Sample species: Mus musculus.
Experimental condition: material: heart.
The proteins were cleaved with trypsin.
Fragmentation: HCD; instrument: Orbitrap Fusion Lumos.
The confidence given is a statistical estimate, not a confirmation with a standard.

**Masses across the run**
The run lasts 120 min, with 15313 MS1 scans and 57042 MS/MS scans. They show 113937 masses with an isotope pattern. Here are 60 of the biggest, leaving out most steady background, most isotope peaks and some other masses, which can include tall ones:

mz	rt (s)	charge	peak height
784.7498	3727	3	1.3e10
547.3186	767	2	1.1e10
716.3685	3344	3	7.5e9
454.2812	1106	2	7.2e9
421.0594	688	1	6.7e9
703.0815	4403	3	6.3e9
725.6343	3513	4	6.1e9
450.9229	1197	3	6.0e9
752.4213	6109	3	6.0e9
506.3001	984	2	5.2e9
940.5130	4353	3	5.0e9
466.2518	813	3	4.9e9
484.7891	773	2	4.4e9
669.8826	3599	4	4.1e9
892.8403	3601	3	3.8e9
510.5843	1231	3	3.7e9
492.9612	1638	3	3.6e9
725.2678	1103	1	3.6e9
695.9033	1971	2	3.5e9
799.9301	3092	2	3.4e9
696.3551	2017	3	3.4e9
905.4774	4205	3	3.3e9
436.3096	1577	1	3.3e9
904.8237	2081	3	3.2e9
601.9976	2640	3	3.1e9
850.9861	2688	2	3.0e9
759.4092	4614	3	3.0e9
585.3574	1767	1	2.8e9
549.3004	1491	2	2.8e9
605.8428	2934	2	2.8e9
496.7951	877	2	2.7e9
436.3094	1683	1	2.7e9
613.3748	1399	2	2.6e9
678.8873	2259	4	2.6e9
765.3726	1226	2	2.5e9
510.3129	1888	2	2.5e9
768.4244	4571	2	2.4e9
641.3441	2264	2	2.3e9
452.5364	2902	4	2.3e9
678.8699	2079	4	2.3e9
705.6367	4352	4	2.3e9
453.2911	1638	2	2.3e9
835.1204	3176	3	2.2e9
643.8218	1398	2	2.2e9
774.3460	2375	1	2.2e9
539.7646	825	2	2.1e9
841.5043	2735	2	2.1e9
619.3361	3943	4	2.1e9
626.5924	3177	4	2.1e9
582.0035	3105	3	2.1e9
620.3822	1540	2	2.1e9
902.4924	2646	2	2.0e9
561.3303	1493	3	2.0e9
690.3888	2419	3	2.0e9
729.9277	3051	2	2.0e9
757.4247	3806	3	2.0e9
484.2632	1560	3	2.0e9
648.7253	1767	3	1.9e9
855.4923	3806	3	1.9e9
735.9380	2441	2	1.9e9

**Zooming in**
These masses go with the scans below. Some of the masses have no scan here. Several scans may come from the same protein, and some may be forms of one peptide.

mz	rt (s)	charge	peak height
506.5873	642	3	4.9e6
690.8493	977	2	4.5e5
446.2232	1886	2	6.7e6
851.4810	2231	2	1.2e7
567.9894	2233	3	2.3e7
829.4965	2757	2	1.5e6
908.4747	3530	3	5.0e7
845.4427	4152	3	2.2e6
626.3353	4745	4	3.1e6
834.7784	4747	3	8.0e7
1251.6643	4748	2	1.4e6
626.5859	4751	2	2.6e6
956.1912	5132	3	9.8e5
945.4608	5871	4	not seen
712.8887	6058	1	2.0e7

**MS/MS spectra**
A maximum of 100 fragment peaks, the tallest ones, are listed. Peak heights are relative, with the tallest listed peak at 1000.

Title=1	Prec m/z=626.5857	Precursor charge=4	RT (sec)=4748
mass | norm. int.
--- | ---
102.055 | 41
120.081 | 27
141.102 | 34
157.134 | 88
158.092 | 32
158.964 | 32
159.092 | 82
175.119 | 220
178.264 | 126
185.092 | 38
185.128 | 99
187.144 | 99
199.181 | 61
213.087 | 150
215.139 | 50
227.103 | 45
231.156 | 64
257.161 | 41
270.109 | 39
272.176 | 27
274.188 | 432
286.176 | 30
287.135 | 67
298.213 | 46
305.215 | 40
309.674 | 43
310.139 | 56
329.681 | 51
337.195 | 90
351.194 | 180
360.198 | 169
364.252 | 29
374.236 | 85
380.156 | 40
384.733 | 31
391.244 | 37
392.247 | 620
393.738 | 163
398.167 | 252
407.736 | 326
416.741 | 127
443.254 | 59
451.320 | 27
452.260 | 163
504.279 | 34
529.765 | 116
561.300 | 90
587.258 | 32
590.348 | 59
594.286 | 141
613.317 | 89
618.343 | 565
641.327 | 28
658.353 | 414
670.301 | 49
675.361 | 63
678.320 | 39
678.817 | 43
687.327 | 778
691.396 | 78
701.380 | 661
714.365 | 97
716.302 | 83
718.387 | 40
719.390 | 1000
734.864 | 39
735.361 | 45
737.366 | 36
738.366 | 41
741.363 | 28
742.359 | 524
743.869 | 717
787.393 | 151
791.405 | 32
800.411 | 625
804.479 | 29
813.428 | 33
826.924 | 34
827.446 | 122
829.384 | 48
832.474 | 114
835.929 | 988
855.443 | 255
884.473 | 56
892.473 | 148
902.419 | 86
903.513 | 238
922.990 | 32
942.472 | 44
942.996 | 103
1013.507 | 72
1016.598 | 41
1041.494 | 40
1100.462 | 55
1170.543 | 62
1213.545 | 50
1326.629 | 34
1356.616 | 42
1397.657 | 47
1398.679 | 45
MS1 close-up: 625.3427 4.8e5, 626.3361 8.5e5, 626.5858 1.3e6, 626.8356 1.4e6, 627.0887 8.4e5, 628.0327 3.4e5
Marked peaks:
- y1 +R, 175.119
- y2 +V, 274.188
- y4 +TE, 504.279
- y5 +G, 561.300
- y6 +P, 658.353
- y6++, 329.681
- y7 +E, 787.393
- y8 +D, 902.419
- y9++ +R, 529.765
- y10++ +E, 594.286
- y11++ +W, 687.327
- y12++ +I, 743.869
- y13++ +L, 800.411
- y14++ +A, 835.929
- y15++ +I, 892.473
- y16++ +T, 942.996
- b1 +[+304.2071]-S, 392.247
- b3 +PE, 618.343
- b4 +T, 719.390
- b5 +I, 832.474
- b6 +A, 903.513
- b7 +L, 1016.598
- b13++, 922.990
- y1-NH3, 158.092
- y2-NH3, 257.161
- y6-NH3, 641.327
- y9-NH3, 1041.494
- y10-NH3, 1170.543
- y11-NH3, 1356.616
- y11-H2O++, 678.320
- y11-NH3++, 678.817
- y12-H2O++, 734.864
- y12-NH3++, 735.361
- y13-H2O++, 791.405
- y14-H2O++, 826.924
- b4-H2O, 701.380
- a1, 364.252
- a3, 590.348
- a4, 691.396
- a5, 804.479
- internal IA-CO, 157.134
- internal IA, 185.128
- internal TI-CO, 187.144
- internal TI, 215.139
- internal PE, 227.103
- internal TIA, 286.176
- internal IAL, 298.213
- internal WERD, 587.258
- imm E, 102.055
- imm W, 159.092
- tag ion, 305.215
Best match: [+304.2071]-SPETIALIWERDEPGTEVR isolated at M+1
P(correct): 0.99

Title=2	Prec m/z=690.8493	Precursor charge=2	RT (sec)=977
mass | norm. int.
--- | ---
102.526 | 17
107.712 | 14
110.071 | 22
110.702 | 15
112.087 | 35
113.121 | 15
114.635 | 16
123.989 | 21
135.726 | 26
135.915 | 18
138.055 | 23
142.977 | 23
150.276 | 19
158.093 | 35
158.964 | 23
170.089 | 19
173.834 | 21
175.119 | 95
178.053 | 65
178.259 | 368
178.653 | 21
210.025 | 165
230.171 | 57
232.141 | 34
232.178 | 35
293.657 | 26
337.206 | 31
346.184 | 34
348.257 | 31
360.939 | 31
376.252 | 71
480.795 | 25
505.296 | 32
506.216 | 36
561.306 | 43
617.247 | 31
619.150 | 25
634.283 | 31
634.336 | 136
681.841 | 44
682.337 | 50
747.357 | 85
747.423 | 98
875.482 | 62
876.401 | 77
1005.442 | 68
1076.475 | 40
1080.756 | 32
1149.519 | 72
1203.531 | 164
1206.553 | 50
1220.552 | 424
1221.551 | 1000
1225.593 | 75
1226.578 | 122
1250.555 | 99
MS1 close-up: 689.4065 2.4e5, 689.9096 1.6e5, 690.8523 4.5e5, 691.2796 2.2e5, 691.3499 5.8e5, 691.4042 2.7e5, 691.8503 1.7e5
Marked peaks:
- y1 +R, 175.119
- y2 +G, 232.141
- y3 +N, 346.184
- y4 +C[+57.0215], 506.216
- y6 +IQ, 747.357
- y7 +E, 876.401
- y8 +E, 1005.442
- b1 +[+304.2071]-A, 376.252
- b2 +E, 505.296
- b3 +E, 634.336
- b4 +I, 747.423
- b5 +Q, 875.482
- y1-NH3, 158.093
- y5-NH3, 617.247
- a1, 348.257
- parent-H2O++, 681.841
- parent-NH3++, 682.337
- imm R-NH3, 112.087
Best match: [+304.2071]-AEEIQC[+57.0215]NGR
P(correct): 0.99

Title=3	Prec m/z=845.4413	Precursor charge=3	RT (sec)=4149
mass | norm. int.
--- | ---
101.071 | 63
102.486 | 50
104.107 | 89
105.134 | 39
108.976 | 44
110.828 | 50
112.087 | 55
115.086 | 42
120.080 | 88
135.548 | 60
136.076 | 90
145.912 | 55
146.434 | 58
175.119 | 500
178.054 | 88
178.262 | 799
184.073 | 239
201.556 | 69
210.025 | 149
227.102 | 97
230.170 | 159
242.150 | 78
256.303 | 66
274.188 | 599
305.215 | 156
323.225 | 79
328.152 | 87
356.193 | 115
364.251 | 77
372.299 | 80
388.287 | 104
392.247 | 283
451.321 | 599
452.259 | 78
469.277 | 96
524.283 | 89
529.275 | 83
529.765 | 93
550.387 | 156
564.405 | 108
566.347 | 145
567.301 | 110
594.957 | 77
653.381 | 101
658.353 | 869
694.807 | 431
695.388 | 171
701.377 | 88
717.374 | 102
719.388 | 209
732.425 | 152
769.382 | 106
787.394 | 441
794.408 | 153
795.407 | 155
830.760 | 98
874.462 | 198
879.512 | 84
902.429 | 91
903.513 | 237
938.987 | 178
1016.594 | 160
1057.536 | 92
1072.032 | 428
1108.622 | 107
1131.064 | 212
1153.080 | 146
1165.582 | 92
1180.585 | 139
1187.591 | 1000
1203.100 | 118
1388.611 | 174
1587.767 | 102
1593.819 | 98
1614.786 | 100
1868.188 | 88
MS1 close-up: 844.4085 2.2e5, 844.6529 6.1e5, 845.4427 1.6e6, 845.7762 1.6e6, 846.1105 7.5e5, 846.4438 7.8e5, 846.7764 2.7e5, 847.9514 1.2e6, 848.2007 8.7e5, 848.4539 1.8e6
Marked peaks:
- y1 +R, 175.119
- y2 +V, 274.188
- y6, 658.353
- y7 +E, 787.394
- y8 +D, 902.429
- y9++ +R, 529.765
- y18++, 1072.032
- b1 +[+304.2071]-S, 392.247
- b4 +PET, 719.388
- b6 +IA, 903.513
- b7 +L, 1016.594
- b12++, 874.462
- b13++ +E, 938.987
- b17++, 1131.064
- y7-H2O, 769.382
- y11-NH3, 1388.611
- y11-NH3++, 694.807
- y13-NH3, 1614.786
- b4-H2O, 701.377
- b16-H2O++, 1057.536
- a1, 364.251
- internal PE, 227.102
- internal PET, 328.152
- imm R-NH3, 112.087
- tag ion, 305.215
Best match: [+304.2071]-SPETIALIW[+31.9898]ERDEPGTEVR
P(correct): 0.85
Close rivals: something unlisted - 0.15

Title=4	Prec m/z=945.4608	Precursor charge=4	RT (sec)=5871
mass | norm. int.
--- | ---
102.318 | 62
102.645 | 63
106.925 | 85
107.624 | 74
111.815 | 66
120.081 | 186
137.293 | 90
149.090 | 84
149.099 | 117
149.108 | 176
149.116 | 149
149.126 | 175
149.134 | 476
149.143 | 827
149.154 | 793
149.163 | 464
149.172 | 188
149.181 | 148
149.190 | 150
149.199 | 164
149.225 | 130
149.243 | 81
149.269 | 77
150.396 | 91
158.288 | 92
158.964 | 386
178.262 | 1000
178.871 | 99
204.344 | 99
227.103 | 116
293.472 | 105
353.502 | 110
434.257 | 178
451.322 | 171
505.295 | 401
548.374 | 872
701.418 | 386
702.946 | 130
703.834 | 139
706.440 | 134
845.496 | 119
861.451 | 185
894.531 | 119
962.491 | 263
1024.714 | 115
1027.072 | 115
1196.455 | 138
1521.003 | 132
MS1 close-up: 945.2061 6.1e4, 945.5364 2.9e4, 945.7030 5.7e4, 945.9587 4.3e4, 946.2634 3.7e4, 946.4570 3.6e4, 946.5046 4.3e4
Marked peaks:
- y1 +K[+304.2071], 451.322
- y2 +P, 548.374
- y4 +GT, 706.440
- y6 +ST, 894.531
- b1 +[+304.2071]-E, 434.257
- b2 +A, 505.295
- b4 +PV, 701.418
- b5 +C[+57.0215], 861.451
- b6 +T, 962.491
- imm F, 120.081
Best match: [+304.2071]-EAPVC[+57.0215]TPESMSSEDMLFM[+15.9949]LYTSGSTGTPK[+304.2071] isolated at M+1
P(correct): 0.40
Close rivals: [+304.2071]-EAPVC[+57.0215]TPESMSSEDM[+15.9949]LFMLYTSGSTGTPK[+304.2071] isolated at M+1 - 0.40; [+304.2071]-EAPVC[+57.0215]TPESM[+15.9949]SSEDMLFMLYTSGSTGTPK[+304.2071] isolated at M+1 - 0.10; something unlisted - 0.10
Positional isomers that this scan does not fully resolve.

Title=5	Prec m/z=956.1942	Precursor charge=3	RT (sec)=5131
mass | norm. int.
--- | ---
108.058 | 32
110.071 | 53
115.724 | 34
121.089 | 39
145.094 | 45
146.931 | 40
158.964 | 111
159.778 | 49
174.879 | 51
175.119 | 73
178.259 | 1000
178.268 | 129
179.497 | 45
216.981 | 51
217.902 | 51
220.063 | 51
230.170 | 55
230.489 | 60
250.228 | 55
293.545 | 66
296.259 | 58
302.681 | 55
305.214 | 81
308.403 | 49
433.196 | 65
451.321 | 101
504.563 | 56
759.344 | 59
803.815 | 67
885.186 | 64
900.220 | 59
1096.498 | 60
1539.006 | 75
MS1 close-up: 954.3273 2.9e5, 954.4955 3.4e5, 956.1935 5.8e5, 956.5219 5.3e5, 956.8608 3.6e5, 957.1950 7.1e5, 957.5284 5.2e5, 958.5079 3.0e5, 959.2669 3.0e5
Marked peaks: none
Best match: no peptide assigned

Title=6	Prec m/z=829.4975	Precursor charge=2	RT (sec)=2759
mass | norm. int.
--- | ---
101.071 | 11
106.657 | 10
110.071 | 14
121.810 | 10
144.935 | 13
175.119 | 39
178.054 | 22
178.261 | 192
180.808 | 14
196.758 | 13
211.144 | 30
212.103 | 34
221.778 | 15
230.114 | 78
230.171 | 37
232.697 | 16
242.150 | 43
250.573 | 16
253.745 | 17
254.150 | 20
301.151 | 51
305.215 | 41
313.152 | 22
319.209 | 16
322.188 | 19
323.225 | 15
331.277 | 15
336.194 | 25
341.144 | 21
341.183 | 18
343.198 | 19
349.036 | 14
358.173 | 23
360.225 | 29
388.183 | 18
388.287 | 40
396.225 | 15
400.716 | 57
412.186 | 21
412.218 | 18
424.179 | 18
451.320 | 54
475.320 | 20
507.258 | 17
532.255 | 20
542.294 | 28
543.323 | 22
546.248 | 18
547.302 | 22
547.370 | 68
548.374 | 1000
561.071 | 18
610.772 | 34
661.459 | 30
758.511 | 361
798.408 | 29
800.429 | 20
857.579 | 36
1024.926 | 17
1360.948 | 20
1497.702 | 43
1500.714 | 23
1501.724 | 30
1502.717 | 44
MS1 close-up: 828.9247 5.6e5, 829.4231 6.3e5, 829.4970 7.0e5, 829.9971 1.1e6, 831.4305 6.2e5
Marked peaks:
- y1 +K[+304.2071], 451.320
- y2 +P, 548.374
- y3 +I, 661.459
- y4 +P, 758.511
- y5 +V, 857.579
- b2 +LQ, 242.150
- b3 +T, 343.198
- b5 +QA, 542.294
- internal PI, 211.144
- internal QT-H2O, 212.103
- internal QT, 230.114
- internal TQA, 301.151
- internal QTQ, 358.173
- internal TQAS, 388.183
- imm Q, 101.071
- tag ion, 305.215
Best match: LQTQASATVPIPK[+304.2071]
P(correct): 0.99

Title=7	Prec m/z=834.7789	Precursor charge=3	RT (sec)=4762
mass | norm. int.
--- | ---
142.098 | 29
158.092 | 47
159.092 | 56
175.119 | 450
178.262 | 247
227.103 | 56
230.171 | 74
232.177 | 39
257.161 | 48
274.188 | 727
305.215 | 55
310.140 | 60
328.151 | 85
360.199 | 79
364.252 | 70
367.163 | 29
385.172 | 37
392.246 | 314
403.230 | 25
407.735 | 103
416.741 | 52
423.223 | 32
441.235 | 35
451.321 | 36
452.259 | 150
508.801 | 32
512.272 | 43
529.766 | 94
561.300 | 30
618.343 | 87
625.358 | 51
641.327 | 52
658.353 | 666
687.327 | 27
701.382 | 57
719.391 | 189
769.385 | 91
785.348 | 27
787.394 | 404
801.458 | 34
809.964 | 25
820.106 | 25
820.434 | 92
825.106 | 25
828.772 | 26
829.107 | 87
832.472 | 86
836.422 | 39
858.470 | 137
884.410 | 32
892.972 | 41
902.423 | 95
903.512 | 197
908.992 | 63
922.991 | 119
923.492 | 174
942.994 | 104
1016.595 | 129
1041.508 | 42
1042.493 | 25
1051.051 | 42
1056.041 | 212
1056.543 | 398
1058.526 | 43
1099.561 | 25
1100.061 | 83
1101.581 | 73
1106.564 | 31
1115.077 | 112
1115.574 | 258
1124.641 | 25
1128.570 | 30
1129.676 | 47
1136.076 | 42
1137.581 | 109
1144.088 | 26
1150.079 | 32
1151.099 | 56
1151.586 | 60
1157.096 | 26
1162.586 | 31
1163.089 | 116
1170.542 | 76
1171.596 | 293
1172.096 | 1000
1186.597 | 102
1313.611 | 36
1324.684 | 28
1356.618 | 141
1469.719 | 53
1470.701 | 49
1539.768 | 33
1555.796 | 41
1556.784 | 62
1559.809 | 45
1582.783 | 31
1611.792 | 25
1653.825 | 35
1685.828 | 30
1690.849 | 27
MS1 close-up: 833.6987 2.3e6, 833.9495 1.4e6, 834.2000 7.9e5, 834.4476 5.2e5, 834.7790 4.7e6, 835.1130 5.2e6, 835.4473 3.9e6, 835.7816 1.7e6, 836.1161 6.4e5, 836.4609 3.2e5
Against scan 3, this peptide measures about 31.99 Da lighter. The peaks in common include that scan's b6, b7, y1, y2, y6, y7, y8 and y9++. Moved by the same mass, divided by the ion's charge: scan 3's b12++ to 858.470, b13++ to 922.991, b17++ to 1115.077, y18++ to 1056.041.
Marked peaks:
- y1 +R, 175.119
- y2 +V, 274.188
- y3 +E, 403.230
- y5 +GT, 561.300
- y6 +P, 658.353
- y7 +E, 787.394
- y8 +D, 902.423
- y9 +R, 1058.526
- y9++, 529.766
- y11++ +WE, 687.327
- y16++, 942.994
- y18++ +PE, 1056.041
- b1 +[+304.2071]-S, 392.246
- b3 +PE, 618.343
- b4 +T, 719.391
- b5 +I, 832.472
- b6 +A, 903.512
- b7 +L, 1016.595
- b8 +I, 1129.676
- b12++, 858.470
- b13++ +E, 922.991
- b17++, 1115.077
- y1-NH3, 158.092
- y2-NH3, 257.161
- y6-NH3, 641.327
- y7-H2O, 769.385
- y8-H2O, 884.410
- y10-NH3, 1170.542
- y11-NH3, 1356.618
- y13-NH3, 1582.783
- y14-NH3, 1653.825
- b4-H2O, 701.382
- b17-NH3++, 1106.564
- a1, 364.252
- parent-H2O+++, 828.772
- parent-NH3+++, 829.107
- internal PE, 227.103
- internal PET-H2O, 310.140
- internal PET, 328.151
- internal EPGT, 385.172
- internal PETI, 441.235
- internal PETIA, 512.272
- internal PETIAL, 625.358
- imm W, 159.092
- tag ion, 305.215
- b13++ 13C, 923.492
- y18++ 13C, 1056.543
- b17++ 13C, 1115.574
Best match: [+304.2071]-SPETIALIWERDEPGTEVR
P(correct): 0.99

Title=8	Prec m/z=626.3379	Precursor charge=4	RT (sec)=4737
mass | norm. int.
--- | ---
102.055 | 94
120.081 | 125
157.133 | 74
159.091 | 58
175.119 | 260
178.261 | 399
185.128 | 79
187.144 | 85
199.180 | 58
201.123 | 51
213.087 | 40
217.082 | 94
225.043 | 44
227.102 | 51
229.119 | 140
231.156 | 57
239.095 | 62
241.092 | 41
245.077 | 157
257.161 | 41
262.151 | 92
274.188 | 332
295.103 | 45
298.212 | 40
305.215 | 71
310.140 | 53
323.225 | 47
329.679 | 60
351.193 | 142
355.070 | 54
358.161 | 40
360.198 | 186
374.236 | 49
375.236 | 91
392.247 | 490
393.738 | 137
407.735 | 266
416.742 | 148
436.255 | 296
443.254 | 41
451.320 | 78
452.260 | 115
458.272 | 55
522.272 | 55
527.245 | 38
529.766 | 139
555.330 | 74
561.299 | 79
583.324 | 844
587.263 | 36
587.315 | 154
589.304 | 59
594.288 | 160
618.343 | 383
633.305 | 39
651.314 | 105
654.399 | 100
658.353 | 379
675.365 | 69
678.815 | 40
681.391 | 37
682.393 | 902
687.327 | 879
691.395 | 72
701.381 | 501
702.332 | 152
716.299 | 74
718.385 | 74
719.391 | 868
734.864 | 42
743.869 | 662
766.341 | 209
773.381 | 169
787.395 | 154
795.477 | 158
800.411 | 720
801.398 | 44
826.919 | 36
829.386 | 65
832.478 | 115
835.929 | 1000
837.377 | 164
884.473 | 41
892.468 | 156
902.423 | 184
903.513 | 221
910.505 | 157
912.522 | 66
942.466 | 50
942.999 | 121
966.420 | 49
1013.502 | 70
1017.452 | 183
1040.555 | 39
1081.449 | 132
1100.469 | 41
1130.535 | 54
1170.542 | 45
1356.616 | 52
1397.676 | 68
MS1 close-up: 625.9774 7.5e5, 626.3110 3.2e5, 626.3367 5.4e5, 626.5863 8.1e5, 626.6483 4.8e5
Same neutral mass as scan 7, at another charge and at about the same time. Shared peaks include that scan's y2, y5, y6, y7, y8, y9++, y11++ and y16++.
Marked peaks:
- y1 +R, 175.119
- y2 +V, 274.188
- y5 +GTE, 561.299
- y6 +P, 658.353
- y6++, 329.679
- y7 +E, 787.395
- y8 +D, 902.423
- y9++ +R, 529.766
- y10++ +E, 594.288
- y11++ +W, 687.327
- y12++ +I, 743.869
- y13++ +L, 800.411
- y14++ +A, 835.929
- y15++ +I, 892.468
- y16++ +T, 942.999
- b1 +[+304.2071]-S, 392.247
- b3 +PE, 618.343
- b4 +T, 719.391
- b5 +I, 832.478
- b6 +A, 903.513
- y2-NH3, 257.161
- y10-NH3, 1170.542
- y11-NH3, 1356.616
- y11-NH3++, 678.815
- y12-H2O++, 734.864
- y14-H2O++, 826.919
- b4-H2O, 701.381
- a4, 691.395
- internal IA-CO, 157.133
- internal IA, 185.128
- internal EV-CO, 201.123
- internal DE-CO, 217.082
- internal PE, 227.102
- internal EV, 229.119
- internal DE, 245.077
- internal IAL, 298.212
- imm E, 102.055
- imm W, 159.091
- tag ion, 305.215
Best match: [+304.2071]-SPETIALIWERDEPGTEVR
P(correct): 0.99
Apparently also in the isolation window: [+304.2071]-MFVLDEADEM[+15.9949]LSR [z=3] - y2 262.151, y3 375.236, y4 522.272, b2 583.324, y5 651.314, b3 682.393, y6 766.341, b4 795.477, y7 837.377, b5 910.505, y8 966.420, y9 1081.449

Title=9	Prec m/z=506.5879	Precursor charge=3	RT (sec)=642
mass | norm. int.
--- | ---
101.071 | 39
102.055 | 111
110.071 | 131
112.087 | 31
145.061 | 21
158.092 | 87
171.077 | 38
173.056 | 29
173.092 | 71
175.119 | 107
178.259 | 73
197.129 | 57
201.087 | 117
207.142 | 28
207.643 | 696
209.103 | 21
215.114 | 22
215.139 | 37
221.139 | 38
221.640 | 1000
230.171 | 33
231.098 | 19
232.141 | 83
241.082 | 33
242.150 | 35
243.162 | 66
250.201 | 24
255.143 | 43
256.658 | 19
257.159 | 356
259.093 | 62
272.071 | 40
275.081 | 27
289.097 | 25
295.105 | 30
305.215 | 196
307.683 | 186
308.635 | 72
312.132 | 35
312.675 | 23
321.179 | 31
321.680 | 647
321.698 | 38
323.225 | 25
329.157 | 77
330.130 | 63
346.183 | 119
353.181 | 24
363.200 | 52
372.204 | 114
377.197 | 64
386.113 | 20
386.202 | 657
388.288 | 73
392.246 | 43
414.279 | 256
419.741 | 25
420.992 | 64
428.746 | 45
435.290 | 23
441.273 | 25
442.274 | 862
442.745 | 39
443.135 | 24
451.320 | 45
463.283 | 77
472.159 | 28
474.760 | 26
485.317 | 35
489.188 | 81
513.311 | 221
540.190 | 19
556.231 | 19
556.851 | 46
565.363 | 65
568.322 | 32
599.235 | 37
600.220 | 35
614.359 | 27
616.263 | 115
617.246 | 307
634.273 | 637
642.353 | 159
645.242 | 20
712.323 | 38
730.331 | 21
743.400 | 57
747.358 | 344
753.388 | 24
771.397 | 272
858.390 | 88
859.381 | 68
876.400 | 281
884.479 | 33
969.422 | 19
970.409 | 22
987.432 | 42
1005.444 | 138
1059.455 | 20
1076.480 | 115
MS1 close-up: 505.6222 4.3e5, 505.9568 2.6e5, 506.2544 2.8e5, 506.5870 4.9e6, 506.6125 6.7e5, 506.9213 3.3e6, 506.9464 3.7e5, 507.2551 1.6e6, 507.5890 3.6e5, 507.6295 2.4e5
Against scan 2, this peptide measures about 137.06 Da heavier. The peaks in common include that scan's y1, y2, y3, y6, y7 and y8. Shifted by that mass: scan 2's b1 to 513.311 (b2 here), b2 to 642.353 (b3 here), b3 to 771.397 (b4 here), b4 to 884.479 (b5 here).
Marked peaks:
- y1 +R, 175.119
- y2 +G, 232.141
- y3 +N, 346.183
- y5 +QC[+57.0215], 634.273
- y6 +I, 747.358
- y7 +E, 876.400
- y8 +E, 1005.444
- y9 +A, 1076.480
- b1 +[+304.2071]-H, 442.274
- b1++, 221.640
- b2 +A, 513.311
- b2++, 257.159
- b3 +E, 642.353
- b3++, 321.680
- b4 +E, 771.397
- b4++, 386.202
- b5 +I, 884.479
- b5++, 442.745
- y1-NH3, 158.092
- y2-NH3, 215.114
- y3-NH3, 329.157
- y4-NH3, 489.188
- y5-NH3, 617.246
- y6-NH3, 730.331
- y7-H2O, 858.390
- y7-NH3, 859.381
- y8-H2O, 987.432
- y9-NH3, 1059.455
- b3-H2O++, 312.675
- b4-H2O, 753.388
- b4-H2O++, 377.197
- a1, 414.279
- a2, 485.317
- a3, 614.359
- a4, 743.400
- internal AE-CO, 173.092
- internal AE, 201.087
- internal EE-CO, 231.098
- internal EE-H2O, 241.082
- internal IQ, 242.150
- internal EE, 259.093
- internal C[+57.0215]N, 275.081
- internal QC[+57.0215], 289.097
- internal AEE, 330.130
- imm Q, 101.071
- imm E, 102.055
- imm H, 110.071
- imm R-NH3, 112.087
- tag ion, 305.215
Best match: [+304.2071]-HAEEIQC[+57.0215]NGR
P(correct): 0.99

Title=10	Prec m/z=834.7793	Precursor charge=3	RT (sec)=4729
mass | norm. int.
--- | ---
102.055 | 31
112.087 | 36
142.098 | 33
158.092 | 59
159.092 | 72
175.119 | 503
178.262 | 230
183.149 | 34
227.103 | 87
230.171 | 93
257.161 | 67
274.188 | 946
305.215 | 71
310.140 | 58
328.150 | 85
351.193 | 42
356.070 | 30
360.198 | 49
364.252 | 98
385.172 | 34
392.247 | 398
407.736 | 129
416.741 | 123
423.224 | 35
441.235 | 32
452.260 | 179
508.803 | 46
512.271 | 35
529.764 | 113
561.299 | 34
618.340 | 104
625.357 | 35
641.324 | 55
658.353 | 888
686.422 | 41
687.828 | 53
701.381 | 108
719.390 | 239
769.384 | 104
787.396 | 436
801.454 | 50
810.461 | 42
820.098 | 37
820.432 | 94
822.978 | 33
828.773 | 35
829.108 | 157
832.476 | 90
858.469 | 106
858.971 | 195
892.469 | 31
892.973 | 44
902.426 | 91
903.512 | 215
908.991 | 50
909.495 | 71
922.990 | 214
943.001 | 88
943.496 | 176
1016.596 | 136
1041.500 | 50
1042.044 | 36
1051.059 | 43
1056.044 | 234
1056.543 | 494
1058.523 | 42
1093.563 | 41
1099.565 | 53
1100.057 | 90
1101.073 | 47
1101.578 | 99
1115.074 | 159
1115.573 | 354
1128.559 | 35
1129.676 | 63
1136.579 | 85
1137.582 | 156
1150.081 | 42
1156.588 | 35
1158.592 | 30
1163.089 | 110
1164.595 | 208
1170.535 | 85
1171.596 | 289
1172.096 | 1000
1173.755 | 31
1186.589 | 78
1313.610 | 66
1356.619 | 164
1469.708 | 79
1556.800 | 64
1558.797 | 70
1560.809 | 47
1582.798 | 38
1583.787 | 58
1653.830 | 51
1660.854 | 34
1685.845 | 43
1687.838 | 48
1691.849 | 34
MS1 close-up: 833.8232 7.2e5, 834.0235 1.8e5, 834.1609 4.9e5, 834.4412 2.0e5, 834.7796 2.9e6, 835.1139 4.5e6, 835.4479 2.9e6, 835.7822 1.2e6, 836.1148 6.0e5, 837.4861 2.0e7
The same precursor as scan 7. The peaks in common include scan 7's y5, y6, y7, y8, y9, y9++, y16++ and y18++.
Marked peaks:
- y1 +R, 175.119
- y2 +V, 274.188
- y5 +GTE, 561.299
- y6 +P, 658.353
- y7 +E, 787.396
- y8 +D, 902.426
- y9 +R, 1058.523
- y9++, 529.764
- y15++, 892.469
- y16++ +T, 943.001
- y18++ +PE, 1056.044
- b1 +[+304.2071]-S, 392.247
- b3 +PE, 618.340
- b4 +T, 719.390
- b5 +I, 832.476
- b6 +A, 903.512
- b7 +L, 1016.596
- b8 +I, 1129.676
- b12++, 858.469
- b13++ +E, 922.990
- b17++, 1115.074
- y1-NH3, 158.092
- y2-NH3, 257.161
- y6-NH3, 641.324
- y7-H2O, 769.384
- y9-NH3, 1041.500
- y10-NH3, 1170.535
- y11-NH3, 1356.619
- y12-NH3, 1469.708
- y13-NH3, 1582.798
- y14-NH3, 1653.830
- b4-H2O, 701.381
- b16-NH3++, 1042.044
- a1, 364.252
- parent-H2O+++, 828.773
- parent-NH3+++, 829.108
- internal PE, 227.103
- internal PET-H2O, 310.140
- internal PET, 328.150
- internal EPGT, 385.172
- internal PETI, 441.235
- internal PETIA, 512.271
- internal PETIAL, 625.357
- imm E, 102.055
- imm R-NH3, 112.087
- imm W, 159.092
- tag ion, 305.215
- b12++ 13C, 858.971
- y15++ 13C, 892.973
- y16++ 13C, 943.496
- y18++ 13C, 1056.543
- b17++ 13C, 1115.573
Best match: [+304.2071]-SPETIALIWERDEPGTEVR
P(correct): 0.99

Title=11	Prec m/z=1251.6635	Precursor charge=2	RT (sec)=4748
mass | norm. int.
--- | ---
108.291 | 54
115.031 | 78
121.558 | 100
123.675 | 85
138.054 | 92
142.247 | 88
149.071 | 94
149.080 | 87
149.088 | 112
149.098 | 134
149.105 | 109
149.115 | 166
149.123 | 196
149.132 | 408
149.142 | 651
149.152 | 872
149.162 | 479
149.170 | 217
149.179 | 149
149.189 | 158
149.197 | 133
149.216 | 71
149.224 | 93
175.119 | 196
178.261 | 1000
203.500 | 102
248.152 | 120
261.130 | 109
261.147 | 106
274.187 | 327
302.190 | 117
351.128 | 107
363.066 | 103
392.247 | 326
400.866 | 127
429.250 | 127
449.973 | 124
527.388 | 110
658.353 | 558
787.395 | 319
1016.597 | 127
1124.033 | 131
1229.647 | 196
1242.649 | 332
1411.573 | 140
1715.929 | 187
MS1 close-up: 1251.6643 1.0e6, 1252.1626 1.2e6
Same neutral mass as scan 7, at another charge and at about the same time. The peaks in common include scan 7's b1, b7, y1, y2, y6 and y7.
Marked peaks:
- y1 +R, 175.119
- y2 +V, 274.187
- y6, 658.353
- y7 +E, 787.395
- b1 +[+304.2071]-S, 392.247
- b7, 1016.597
- b12, 1715.929
- parent-H2O++, 1242.649
Best match: [+304.2071]-SPETIALIWERDEPGTEVR
P(correct): 0.90

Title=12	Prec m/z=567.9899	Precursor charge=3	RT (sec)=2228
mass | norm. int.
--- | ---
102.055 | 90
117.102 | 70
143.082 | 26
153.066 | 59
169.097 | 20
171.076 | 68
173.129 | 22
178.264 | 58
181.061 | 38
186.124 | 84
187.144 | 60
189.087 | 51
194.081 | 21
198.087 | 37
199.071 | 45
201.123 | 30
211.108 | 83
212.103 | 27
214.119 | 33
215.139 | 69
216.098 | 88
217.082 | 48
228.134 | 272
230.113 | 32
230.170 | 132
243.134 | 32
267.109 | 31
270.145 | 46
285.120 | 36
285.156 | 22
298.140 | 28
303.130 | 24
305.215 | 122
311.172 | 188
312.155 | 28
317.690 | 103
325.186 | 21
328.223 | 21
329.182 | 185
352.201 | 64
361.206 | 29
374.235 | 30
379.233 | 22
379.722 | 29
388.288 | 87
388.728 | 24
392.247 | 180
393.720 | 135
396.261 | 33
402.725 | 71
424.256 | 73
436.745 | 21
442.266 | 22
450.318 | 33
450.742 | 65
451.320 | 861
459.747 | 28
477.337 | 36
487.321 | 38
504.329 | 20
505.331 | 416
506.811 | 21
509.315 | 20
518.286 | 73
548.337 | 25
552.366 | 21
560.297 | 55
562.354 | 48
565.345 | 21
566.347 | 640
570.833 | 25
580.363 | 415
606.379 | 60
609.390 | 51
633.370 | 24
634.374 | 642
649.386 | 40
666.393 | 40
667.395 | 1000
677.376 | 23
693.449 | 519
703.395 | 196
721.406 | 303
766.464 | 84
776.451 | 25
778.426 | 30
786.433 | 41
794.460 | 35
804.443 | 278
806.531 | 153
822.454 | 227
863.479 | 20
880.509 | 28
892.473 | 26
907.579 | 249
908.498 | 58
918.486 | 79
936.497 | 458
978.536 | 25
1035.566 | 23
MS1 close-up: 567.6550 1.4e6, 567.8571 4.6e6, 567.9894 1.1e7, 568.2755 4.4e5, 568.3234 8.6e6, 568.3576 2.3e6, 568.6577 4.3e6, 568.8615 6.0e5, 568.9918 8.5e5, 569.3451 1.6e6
Marked peaks:
- y1 +K[+304.2071], 451.320
- y2 +D, 566.347
- y3 +T, 667.395
- y4 +V, 766.464
- y5 +N, 880.509
- b1 +[+304.2071]-S, 392.247
- b2 +L, 505.331
- b3 +E, 634.374
- b4 +S, 721.406
- b5 +T, 822.454
- b6 +N, 936.497
- b7 +V, 1035.566
- y2-H2O, 548.337
- y3-H2O, 649.386
- y5-NH3, 863.479
- b2-H2O, 487.321
- b4-H2O, 703.395
- b5-H2O, 804.443
- b6-H2O, 918.486
- a2, 477.337
- a3, 606.379
- a5, 794.460
- a6, 908.498
- internal ST-H2O, 171.076
- internal VT-CO, 173.129
- internal NV-CO, 186.124
- internal ST, 189.087
- internal TN-H2O, 198.087
- internal ES-H2O, 199.071
- internal VT, 201.123
- internal NV, 214.119
- internal LE-CO, 215.139
- internal TN, 216.098
- internal ES, 217.082
- internal LE, 243.134
- internal STN-H2O, 285.120
- internal STN, 303.130
- imm E, 102.055
- tag ion, 305.215
Best match: [+304.2071]-SLESTNVTDK[+304.2071]
P(correct): 0.99

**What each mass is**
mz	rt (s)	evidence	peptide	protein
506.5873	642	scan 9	[+304.2071]-HAEEIQC[+57.0215]NGR	Csrp3
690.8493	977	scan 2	[+304.2071]-AEEIQC[+57.0215]NGR	Csrp3
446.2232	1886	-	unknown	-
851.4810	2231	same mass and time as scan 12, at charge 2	[+304.2071]-SLESTNVTDK[+304.2071]	Csrp3
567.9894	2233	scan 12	[+304.2071]-SLESTNVTDK[+304.2071]	Csrp3
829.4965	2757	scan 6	LQTQASATVPIPK[+304.2071]	Hdlbp
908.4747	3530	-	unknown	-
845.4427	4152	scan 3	[+304.2071]-SPETIALIW[+31.9898]ERDEPGTEVR	Acss1
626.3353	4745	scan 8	[+304.2071]-SPETIALIWERDEPGTEVR	Acss1
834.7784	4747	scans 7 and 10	[+304.2071]-SPETIALIWERDEPGTEVR	Acss1
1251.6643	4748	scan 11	[+304.2071]-SPETIALIWERDEPGTEVR	Acss1
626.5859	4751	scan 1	[+304.2071]-SPETIALIWERDEPGTEVR isolated at M+1	Acss1
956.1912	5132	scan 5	unknown	-
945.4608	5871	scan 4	[+304.2071]-EAPVC[+57.0215]TPESMSSEDMLFM[+15.9949]LYTSGSTGTPK[+304.2071] isolated at M+1 (site uncertain)	Acss1
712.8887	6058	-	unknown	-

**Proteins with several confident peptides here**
- Scans 1, 3, 4, 7, 8, 10 and 11: 2 peptides of Acetyl-coenzyme A synthetase 2-like, mitochondrial (Acss1, Q99NB1). These scans cover residues 115-133 and 267-295 of its 682 residues.
- Scans 2, 9 and 12: 3 peptides of Cysteine and glycine-rich protein 3 (Csrp3, P50462). These scans cover residues 19-28 and 153-162 of its 194 residues.